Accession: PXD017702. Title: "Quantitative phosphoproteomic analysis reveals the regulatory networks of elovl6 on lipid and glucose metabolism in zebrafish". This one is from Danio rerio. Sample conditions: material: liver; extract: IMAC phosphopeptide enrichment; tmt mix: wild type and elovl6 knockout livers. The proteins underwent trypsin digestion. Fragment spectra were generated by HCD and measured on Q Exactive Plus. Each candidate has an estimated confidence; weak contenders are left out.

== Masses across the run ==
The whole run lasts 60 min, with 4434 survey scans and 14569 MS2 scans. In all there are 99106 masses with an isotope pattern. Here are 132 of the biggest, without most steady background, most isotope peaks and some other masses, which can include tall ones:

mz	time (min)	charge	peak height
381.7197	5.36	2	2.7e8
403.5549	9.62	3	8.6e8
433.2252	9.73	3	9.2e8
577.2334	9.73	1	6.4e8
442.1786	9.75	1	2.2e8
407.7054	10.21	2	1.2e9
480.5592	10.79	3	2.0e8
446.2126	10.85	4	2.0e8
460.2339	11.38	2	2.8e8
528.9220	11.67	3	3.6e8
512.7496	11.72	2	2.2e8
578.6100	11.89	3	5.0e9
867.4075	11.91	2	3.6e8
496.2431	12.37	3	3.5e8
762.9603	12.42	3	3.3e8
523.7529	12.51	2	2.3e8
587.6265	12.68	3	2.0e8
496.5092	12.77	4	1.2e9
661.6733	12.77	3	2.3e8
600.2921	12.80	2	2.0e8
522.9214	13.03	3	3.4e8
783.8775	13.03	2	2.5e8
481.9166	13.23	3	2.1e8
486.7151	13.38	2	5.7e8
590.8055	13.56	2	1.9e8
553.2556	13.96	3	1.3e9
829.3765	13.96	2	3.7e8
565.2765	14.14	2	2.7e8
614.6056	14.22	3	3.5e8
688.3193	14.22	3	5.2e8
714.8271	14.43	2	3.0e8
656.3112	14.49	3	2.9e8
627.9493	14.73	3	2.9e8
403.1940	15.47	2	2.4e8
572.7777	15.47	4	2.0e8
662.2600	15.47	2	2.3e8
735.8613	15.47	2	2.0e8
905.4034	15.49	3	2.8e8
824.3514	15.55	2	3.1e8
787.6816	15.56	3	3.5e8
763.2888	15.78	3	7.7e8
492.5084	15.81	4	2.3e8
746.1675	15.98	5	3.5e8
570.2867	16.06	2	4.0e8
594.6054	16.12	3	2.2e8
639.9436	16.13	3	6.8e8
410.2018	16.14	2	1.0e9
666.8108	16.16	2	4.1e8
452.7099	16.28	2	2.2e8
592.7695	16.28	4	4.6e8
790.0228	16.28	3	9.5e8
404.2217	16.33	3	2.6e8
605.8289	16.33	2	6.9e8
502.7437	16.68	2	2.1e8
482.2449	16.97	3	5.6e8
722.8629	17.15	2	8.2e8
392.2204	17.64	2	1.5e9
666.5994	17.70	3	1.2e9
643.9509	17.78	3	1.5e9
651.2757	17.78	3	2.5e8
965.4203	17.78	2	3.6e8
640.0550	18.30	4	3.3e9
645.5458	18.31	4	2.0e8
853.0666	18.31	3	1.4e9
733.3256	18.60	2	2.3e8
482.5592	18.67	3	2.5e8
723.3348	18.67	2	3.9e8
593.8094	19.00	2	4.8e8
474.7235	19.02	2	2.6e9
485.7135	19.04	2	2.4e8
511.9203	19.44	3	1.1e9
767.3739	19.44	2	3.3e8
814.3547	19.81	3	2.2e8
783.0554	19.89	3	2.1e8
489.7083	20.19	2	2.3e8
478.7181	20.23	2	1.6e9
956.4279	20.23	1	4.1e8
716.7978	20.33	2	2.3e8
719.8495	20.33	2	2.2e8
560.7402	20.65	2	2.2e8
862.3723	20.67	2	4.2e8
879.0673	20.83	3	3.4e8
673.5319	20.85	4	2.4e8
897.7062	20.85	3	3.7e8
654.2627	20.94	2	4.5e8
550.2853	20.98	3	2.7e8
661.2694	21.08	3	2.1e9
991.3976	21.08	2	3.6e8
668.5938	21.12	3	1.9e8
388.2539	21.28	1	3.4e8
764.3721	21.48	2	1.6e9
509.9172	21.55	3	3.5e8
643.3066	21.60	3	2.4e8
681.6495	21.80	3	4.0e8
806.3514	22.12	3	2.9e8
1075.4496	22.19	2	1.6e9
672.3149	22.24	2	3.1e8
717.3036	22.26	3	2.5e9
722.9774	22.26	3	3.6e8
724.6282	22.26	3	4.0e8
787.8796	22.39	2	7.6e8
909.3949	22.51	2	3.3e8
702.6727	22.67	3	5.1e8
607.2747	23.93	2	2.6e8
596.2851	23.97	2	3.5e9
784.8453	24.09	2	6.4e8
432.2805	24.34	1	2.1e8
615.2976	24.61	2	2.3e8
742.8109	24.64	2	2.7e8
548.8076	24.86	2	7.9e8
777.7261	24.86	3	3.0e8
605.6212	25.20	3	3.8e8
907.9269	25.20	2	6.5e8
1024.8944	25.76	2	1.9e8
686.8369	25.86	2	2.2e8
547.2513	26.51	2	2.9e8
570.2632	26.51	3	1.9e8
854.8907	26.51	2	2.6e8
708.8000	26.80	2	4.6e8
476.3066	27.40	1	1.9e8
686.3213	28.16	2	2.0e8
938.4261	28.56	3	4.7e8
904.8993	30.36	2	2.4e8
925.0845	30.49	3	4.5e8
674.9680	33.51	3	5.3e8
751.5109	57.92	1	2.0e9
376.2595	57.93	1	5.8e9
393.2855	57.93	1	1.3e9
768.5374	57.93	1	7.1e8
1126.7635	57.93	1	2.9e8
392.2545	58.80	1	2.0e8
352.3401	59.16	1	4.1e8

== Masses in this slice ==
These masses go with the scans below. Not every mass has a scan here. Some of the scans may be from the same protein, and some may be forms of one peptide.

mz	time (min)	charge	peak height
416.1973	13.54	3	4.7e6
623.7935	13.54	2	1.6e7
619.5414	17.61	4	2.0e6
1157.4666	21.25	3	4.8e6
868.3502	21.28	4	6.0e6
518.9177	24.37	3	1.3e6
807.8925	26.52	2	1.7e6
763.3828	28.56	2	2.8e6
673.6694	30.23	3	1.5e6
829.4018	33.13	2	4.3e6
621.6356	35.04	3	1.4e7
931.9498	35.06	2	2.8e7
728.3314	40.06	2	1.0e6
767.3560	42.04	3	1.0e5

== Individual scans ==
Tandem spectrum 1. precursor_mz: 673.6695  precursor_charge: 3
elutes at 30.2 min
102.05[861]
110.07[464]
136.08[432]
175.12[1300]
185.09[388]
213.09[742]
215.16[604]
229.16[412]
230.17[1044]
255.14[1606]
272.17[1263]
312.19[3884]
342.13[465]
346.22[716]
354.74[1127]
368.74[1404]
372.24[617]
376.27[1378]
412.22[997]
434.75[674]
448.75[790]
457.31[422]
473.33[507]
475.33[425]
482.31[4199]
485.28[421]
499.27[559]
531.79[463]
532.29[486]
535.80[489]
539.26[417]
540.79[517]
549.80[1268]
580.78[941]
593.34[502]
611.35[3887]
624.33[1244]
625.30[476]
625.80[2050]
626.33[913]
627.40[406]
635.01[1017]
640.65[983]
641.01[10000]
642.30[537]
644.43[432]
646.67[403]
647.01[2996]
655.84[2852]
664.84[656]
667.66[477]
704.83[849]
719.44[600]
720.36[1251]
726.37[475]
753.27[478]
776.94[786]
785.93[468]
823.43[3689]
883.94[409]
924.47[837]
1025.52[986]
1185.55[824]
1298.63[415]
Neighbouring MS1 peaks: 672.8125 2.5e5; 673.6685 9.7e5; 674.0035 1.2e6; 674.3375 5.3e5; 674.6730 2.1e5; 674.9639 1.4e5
Top hit: (+229.16)-RAPS(+79.97)IC(+57.02)TTPDEPIPR (almost certain, 99%)
Marked peaks: 102.05 (imm(E)); 175.12 (y1); 185.09 (internal-PD-CO); 213.09 (internal-PD); 229.16 (b2 2+); 230.17 (tag ion); 255.14 (y2-NH3); 272.17 (y2); 312.19 (b4-H3PO4 2+); 342.13 (internal-PDE); 368.74 (b5-H3PO4 2+); 412.22 (y7 2+); 448.75 (b6-H3PO4 2+); 457.31 (b2); 482.31 (y4); 499.27 (b7-H3PO4 2+); 539.26 (b7-H2O 2+); 549.80 (b8-H3PO4 2+); 593.34 (y5-H2O); 611.35 (y5); 641.01 (precursor-H3PO4 3+); 655.84 (b10-H3PO4 2+); 667.66 (precursor-H2O 3+); 704.83 (b10 2+); 720.36 (b11-H3PO4 2+); 726.37 (y6); 823.43 (y7); 924.47 (y8); 1025.52 (y9); 1185.55 (y10); 1298.63 (y11)

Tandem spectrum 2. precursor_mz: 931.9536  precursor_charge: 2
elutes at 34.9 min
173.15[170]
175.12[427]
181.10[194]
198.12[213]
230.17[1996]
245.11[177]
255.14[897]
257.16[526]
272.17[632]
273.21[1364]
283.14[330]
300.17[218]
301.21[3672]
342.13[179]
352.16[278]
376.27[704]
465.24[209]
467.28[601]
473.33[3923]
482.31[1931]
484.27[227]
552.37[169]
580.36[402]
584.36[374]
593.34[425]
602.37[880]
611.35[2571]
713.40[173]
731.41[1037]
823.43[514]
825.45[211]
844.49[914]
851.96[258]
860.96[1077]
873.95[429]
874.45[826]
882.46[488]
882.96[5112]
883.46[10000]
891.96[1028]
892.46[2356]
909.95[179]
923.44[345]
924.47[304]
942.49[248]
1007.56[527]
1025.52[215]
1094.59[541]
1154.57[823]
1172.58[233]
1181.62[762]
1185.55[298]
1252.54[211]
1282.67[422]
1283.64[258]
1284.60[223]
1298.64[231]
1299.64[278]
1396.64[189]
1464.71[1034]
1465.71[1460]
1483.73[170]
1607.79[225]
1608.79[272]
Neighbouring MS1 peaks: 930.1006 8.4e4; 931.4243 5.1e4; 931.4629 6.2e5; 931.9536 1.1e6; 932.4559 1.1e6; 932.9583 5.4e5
Compared with scan 1, this peptide measures about 156.09 Da lighter. Recurring here: that scan's y2, y4, y5, y7, y8, y9, y10 and y11. Moved by the same mass: that scan's b2 to 301.21 (b1 here).
Top hit: (+229.16)-APS(+79.97)IC(+57.02)TTPDEPIPR (almost certain, 99%)
Marked peaks: 175.12 (y1); 230.17 (tag ion); 255.14 (y2-NH3); 272.17 (y2); 273.21 (a1); 301.21 (b1); 342.13 (internal-PDE); 467.28 (b3-H3PO4); 482.31 (y4); 580.36 (b4-H3PO4); 593.34 (y5-H2O); 611.35 (y5); 823.43 (y7); 882.96 (precursor-H3PO4 2+); 883.46 (precursor-H3PO4 2+ 13C); 924.47 (y8); 942.49 (b7-H3PO4); 1025.52 (y9); 1154.57 (b9-H3PO4); 1185.55 (y10); 1252.54 (b9); 1298.64 (y11); 1299.64 (y11 13C); 1464.71 (y13-H3PO4); 1465.71 (y13-H3PO4 13C)

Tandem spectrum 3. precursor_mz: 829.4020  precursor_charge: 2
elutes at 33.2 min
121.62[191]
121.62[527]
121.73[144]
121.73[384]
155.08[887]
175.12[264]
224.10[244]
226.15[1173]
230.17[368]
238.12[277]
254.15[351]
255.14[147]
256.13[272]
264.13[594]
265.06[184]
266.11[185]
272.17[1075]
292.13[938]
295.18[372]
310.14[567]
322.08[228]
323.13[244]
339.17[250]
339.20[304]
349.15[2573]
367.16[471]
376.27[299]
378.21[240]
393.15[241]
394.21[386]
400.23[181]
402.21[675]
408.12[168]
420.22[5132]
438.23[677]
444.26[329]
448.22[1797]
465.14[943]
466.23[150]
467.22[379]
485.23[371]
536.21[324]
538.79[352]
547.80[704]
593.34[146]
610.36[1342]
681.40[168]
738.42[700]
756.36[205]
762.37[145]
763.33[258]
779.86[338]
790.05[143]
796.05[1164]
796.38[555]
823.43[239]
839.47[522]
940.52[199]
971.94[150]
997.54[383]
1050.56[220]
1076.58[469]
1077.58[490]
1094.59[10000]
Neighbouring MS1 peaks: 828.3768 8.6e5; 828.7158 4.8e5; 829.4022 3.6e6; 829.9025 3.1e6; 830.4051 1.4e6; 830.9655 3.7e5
Top hit: (+42.01)-TS(+79.97)PGVPGTTGAPLQPR (highly likely, 90%) / (+42.01)-T(+79.97)SPGVPGTTGAPLQPR (less likely, 5%)
Marked peaks (best match): 155.08 (internal-PG); 175.12 (y1); 238.12 (internal-PGT-H2O); 254.15 (internal-PGV); 255.14 (y2-NH3); 256.13 (internal-PGT); 265.06 (internal-S(+79.97)P); 272.17 (y2); 310.14 (b3-H3PO4); 322.08 (internal-S(+79.97)PG); 339.20 (internal-PLQ); 367.16 (b4-H3PO4); 400.23 (y3); 408.12 (b3); 465.14 (b4); 466.23 (b5-H3PO4); 485.23 (internal-PGTTGA); 538.79 (y11-H2O 2+); 547.80 (y11 2+); 593.34 (y5-NH3); 610.36 (y5); 681.40 (y6); 738.42 (y7); 839.47 (y8); 940.52 (y9); 997.54 (y10); 1076.58 (y11-H2O); 1077.58 (y11-H2O 13C); 1094.59 (y11)

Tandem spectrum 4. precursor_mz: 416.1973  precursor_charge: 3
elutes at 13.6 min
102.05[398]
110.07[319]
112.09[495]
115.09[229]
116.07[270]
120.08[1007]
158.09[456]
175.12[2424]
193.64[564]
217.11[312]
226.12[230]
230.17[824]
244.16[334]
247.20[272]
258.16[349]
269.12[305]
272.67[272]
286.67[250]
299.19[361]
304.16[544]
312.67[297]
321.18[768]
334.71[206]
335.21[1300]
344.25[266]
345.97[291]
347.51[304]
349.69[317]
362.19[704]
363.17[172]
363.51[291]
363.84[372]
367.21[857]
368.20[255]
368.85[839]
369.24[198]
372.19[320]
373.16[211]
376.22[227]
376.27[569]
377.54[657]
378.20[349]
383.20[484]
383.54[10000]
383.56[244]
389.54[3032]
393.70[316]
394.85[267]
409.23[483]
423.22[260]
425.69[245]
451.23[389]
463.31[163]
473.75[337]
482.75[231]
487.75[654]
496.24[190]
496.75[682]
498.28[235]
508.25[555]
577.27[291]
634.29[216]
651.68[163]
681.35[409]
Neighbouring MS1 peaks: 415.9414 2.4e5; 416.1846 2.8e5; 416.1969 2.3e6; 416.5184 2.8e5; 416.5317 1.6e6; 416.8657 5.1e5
Top hit: (+229.16)-REGS(+79.97)GFER (almost certain, 99%)
Marked peaks: 102.05 (imm(E)); 112.09 (imm(R-NH3)); 120.08 (imm(F)); 158.09 (y1-NH3); 175.12 (y1); 193.64 (b1 2+); 226.12 (y3 2+); 230.17 (tag ion); 258.16 (b2 2+); 286.67 (b3 2+); 304.16 (y2); 321.18 (b4-H3PO4 2+); 349.69 (b5-H3PO4 2+); 383.54 (precursor-H3PO4 3+); 423.22 (b6-H3PO4 2+); 451.23 (y3); 487.75 (b7-H3PO4 2+); 498.28 (b2-NH3); 508.25 (y4); 577.27 (y5-H3PO4); 634.29 (y6-H3PO4)

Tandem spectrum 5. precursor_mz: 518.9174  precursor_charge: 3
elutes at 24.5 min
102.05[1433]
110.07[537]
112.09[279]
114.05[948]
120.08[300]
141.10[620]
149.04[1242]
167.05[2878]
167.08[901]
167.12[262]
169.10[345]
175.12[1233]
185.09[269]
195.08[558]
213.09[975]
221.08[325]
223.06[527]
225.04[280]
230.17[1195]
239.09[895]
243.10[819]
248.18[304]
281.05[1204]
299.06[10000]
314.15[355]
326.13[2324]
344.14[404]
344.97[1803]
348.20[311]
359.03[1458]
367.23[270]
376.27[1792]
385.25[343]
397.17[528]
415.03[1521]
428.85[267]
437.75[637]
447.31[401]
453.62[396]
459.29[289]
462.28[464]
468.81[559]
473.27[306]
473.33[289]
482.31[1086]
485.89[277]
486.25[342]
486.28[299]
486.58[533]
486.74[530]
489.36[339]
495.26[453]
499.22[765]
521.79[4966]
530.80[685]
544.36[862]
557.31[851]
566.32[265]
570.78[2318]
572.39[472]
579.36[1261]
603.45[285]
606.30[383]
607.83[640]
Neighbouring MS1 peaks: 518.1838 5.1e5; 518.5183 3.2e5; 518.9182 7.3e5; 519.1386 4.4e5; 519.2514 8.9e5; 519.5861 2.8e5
Top hit: unassigned

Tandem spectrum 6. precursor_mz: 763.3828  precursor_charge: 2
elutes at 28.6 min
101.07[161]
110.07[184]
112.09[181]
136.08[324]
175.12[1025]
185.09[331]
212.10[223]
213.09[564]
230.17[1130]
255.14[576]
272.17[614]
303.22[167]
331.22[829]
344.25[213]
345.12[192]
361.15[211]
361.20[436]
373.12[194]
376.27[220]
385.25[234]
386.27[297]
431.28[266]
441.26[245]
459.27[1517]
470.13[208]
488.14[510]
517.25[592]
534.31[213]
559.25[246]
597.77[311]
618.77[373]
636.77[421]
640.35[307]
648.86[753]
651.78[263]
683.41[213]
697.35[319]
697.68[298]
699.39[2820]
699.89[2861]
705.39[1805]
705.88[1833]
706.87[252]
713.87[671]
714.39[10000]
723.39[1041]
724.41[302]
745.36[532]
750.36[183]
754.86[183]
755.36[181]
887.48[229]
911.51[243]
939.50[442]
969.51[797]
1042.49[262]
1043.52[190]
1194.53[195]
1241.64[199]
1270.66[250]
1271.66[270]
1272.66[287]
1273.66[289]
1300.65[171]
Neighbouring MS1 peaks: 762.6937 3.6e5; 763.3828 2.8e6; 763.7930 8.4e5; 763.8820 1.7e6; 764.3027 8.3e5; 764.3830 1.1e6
Top hit: (+229.16)-TQPPAYS(+79.97)SLPR (about even, 45%) / (+229.16)-TQPPAYSS(+79.97)LPR (less likely, 35%)
Marked peaks (best match): 101.07 (imm(Q)); 112.09 (imm(R-NH3)); 136.08 (imm(Y)); 175.12 (y1); 230.17 (tag ion); 255.14 (y2-NH3); 272.17 (y2); 303.22 (a1); 331.22 (b1); 385.25 (y3); 431.28 (a2); 441.26 (b2-H2O); 459.27 (b2); 714.39 (precursor-H3PO4 2+); 754.86 (precursor-NH3 2+); 887.48 (b6); 969.51 (y9-H3PO4)

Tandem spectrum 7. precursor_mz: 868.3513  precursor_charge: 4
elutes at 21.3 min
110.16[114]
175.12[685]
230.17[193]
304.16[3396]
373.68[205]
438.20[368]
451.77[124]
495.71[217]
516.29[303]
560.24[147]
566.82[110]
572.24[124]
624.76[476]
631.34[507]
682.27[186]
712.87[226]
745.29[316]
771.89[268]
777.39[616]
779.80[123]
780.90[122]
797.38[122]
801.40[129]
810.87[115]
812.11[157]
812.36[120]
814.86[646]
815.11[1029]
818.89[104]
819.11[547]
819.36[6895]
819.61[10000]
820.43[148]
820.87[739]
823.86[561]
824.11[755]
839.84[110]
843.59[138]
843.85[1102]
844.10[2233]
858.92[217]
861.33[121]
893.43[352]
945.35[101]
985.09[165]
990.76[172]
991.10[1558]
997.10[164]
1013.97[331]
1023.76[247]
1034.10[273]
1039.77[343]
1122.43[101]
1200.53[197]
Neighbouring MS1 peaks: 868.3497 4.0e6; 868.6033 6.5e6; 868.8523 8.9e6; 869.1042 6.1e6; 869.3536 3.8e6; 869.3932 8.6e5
Top hit: (+229.16)-GEK(+229.16)EETEYEYS(+79.97)GS(+79.97)DEEDENRGDER (highly likely, 95%)
Marked peaks: 175.12 (y1); 230.17 (tag ion); 304.16 (y2); 373.68 (y6 2+); 438.20 (y7 2+); 451.77 (b4 2+); 495.71 (y8 2+); 516.29 (b5 2+); 560.24 (y9 2+); 566.82 (b6 2+); 624.76 (y10 2+); 631.34 (b7 2+); 682.27 (y11 2+); 712.87 (b8 2+); 745.29 (y13-H3PO4 2+); 777.39 (b9 2+); 843.85 (precursor-H3PO4 4+); 844.10 (precursor-H3PO4 4+ 13C); 858.92 (b10 2+); 893.43 (b11-H3PO4 2+)

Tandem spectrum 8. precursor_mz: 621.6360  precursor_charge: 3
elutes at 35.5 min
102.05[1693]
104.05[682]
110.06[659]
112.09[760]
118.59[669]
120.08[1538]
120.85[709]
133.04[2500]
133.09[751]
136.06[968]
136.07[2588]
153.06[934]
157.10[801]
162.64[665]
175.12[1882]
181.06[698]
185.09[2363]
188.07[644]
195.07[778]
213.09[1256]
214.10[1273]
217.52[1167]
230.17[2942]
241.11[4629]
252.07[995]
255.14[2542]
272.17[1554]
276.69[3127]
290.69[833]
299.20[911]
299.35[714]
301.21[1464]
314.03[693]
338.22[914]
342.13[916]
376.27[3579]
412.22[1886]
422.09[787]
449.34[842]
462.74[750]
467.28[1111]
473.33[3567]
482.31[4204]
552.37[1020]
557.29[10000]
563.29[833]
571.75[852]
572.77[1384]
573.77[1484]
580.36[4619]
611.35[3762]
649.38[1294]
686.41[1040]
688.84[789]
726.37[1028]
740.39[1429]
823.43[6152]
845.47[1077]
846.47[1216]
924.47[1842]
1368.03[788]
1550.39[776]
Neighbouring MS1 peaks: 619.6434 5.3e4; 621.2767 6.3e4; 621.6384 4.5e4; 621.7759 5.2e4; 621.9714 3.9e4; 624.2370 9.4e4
Same neutral mass as scan 2, in a different charge state. Shared peaks include that scan's b1, y1, y2, y4, y5, y7 and y8.
Top hit: (+229.16)-APS(+79.97)IC(+57.02)TTPDEPIPR (almost certain, 99%)
Marked peaks: 102.05 (imm(E)); 112.09 (imm(R-NH3)); 133.04 (imm(C(cam))); 175.12 (y1); 230.17 (tag ion); 255.14 (y2-NH3); 272.17 (y2); 301.21 (b1); 342.13 (internal-PDE); 412.22 (y7 2+); 462.74 (y8 2+); 467.28 (b3-H3PO4); 482.31 (y4); 580.36 (b4-H3PO4); 611.35 (y5); 726.37 (y6); 740.39 (b5-H3PO4); 823.43 (y7); 924.47 (y8)

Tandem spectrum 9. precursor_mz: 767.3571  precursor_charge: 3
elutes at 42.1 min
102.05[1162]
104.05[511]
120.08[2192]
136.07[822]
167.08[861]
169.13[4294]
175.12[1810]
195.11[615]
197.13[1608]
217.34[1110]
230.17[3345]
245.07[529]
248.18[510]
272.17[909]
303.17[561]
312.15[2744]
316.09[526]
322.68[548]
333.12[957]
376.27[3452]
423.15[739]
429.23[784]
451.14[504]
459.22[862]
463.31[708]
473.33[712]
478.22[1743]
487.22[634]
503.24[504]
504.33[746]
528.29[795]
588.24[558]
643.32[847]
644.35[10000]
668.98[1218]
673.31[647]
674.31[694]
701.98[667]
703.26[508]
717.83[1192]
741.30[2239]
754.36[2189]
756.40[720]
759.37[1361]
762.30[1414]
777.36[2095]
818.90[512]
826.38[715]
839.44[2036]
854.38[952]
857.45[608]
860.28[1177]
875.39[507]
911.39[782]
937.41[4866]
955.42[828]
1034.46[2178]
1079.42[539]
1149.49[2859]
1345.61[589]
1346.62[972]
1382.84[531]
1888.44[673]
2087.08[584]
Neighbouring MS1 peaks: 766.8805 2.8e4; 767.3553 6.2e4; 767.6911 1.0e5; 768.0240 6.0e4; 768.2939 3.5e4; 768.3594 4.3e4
Top hit: (+229.16)-TS(+79.97)QDITPVDGSMDPMLQR (more likely than not, 75%) / (+229.16)-T(+79.97)SQDITPVDGSMDPMLQR (less likely, 20%)
Marked peaks (best match): 104.05 (imm(M)); 175.12 (y1); 230.17 (tag ion); 303.17 (y2); 312.15 (internal-PVD); 322.68 (y5 2+); 528.29 (b3-H3PO4); 643.32 (b4-H3PO4); 644.35 (y5); 673.31 (y12 2+); 741.30 (b4); 756.40 (b5-H3PO4); 759.37 (y6); 826.38 (a5); 854.38 (b5); 857.45 (b6-H3PO4); 937.41 (b6-H2O); 955.42 (b6); 1034.46 (y9); 1149.49 (y10); 1345.61 (y12)

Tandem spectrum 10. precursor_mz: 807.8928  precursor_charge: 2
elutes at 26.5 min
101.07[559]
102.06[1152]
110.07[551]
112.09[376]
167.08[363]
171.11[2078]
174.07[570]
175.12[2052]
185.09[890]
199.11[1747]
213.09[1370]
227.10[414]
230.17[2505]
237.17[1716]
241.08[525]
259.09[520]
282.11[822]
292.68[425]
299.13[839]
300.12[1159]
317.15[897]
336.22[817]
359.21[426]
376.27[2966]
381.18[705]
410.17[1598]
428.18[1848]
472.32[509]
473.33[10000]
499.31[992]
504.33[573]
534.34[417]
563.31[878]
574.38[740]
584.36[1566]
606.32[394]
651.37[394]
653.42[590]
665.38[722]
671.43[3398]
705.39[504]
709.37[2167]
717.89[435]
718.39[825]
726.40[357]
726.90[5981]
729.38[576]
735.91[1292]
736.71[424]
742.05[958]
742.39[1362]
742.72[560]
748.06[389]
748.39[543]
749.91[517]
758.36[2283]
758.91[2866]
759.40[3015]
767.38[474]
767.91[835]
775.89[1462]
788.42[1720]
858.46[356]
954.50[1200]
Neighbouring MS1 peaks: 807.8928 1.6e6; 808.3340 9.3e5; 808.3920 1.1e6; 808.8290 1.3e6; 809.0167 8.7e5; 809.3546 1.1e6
Top hit: (+229.16)-M(+15.99)SVPS(+79.97)PSSTLQR (about even, 50%)
Marked peaks: 101.07 (imm(Q)); 112.09 (imm(R-NH3)); 175.12 (y1); 230.17 (tag ion); 499.31 (y4-H2O); 563.31 (b3); 729.38 (b5-H3PO4); 758.91 (precursor-H3PO4 2+); 759.40 (precursor-H3PO4 2+ 13C); 775.89 (precursor-CH4SO 2+); 788.42 (y7); 954.50 (y9-H3PO4)

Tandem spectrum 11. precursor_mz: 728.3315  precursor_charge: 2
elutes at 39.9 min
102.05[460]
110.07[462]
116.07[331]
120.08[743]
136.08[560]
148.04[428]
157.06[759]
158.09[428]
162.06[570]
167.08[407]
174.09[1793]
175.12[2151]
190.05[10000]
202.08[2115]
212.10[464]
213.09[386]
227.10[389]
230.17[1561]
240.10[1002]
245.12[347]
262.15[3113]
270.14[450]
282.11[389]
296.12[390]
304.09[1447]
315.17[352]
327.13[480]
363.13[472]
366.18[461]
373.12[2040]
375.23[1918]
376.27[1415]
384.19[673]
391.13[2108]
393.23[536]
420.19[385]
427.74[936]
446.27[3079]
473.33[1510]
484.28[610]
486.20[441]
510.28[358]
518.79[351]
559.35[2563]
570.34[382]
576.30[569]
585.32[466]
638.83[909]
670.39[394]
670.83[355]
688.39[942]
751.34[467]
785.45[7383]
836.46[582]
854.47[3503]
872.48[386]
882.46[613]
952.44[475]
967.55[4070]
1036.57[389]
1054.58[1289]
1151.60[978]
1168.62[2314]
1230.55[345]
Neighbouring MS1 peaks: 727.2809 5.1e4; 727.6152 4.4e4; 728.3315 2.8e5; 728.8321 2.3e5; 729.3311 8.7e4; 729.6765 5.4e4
Top hit: (+42.01)-M(+15.99)NSLS(+79.97)PELALSR (almost certain, 99%)
Marked peaks: 102.05 (imm(E)); 158.09 (y1-NH3); 162.06 (a1); 174.09 (internal-NS-CO); 175.12 (y1); 190.05 (b1); 202.08 (internal-NS); 227.10 (internal-PE); 240.10 (b2-CH4SO); 245.12 (y2-NH3); 262.15 (y2); 304.09 (b2); 315.17 (internal-NSL); 327.13 (b3-CH4SO); 363.13 (a3); 373.12 (b3-H2O); 375.23 (y3); 391.13 (b3); 393.23 (y7 2+); 427.74 (y8-H3PO4 2+); 446.27 (y4); 484.28 (y9-H3PO4 2+); 486.20 (b4-H2O); 559.35 (y5); 670.39 (y6-H2O); 688.39 (y6); 785.45 (y7); 854.47 (y8-H3PO4); 952.44 (y8); 967.55 (y9-H3PO4); 1054.58 (y10-H3PO4); 1168.62 (y11-H3PO4)

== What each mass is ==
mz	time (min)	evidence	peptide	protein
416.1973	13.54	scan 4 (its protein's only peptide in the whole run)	(+229.16)-REGS(+79.97)GFER	sltm (rests on one peptide)
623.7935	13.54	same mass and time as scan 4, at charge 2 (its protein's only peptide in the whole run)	(+229.16)-REGS(+79.97)GFER	sltm (rests on one peptide)
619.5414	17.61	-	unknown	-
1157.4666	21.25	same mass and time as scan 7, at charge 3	(+229.16)-GEK(+229.16)EETEYEYS(+79.97)GS(+79.97)DEEDENRGDER	mink1
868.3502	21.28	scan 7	(+229.16)-GEK(+229.16)EETEYEYS(+79.97)GS(+79.97)DEEDENRGDER	mink1
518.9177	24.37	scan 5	unknown	-
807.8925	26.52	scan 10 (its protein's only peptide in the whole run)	(+229.16)-M(+15.99)SVPS(+79.97)PSSTLQR (only a guess)	arhgef25a, if the peptide is right (rests on one peptide)
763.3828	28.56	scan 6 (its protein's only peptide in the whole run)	(+229.16)-TQPPAYS(+79.97)SLPR (site uncertain)	cgna (rests on one peptide)
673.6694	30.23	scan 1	(+229.16)-RAPS(+79.97)IC(+57.02)TTPDEPIPR	si:ch211-203d1.3
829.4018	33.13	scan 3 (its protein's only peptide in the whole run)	(+42.01)-TS(+79.97)PGVPGTTGAPLQPR (site uncertain)	hcfc1a (rests on one peptide)
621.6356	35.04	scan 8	(+229.16)-APS(+79.97)IC(+57.02)TTPDEPIPR	si:ch211-203d1.3
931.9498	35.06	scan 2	(+229.16)-APS(+79.97)IC(+57.02)TTPDEPIPR	si:ch211-203d1.3
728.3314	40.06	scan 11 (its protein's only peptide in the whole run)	(+42.01)-M(+15.99)NSLS(+79.97)PELALSR	babam2 (rests on one peptide)
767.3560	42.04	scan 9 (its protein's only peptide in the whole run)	(+229.16)-TS(+79.97)QDITPVDGSMDPMLQR (site uncertain)	neo1a (rests on one peptide)

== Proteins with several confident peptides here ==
- Scans 1, 2 and 8: 2 peptides of Protein phosphatase Slingshot homolog 1 (si:ch211-203d1.3, A0A8M9PUK7). These scans cover residues 8-22 of its 607 residues.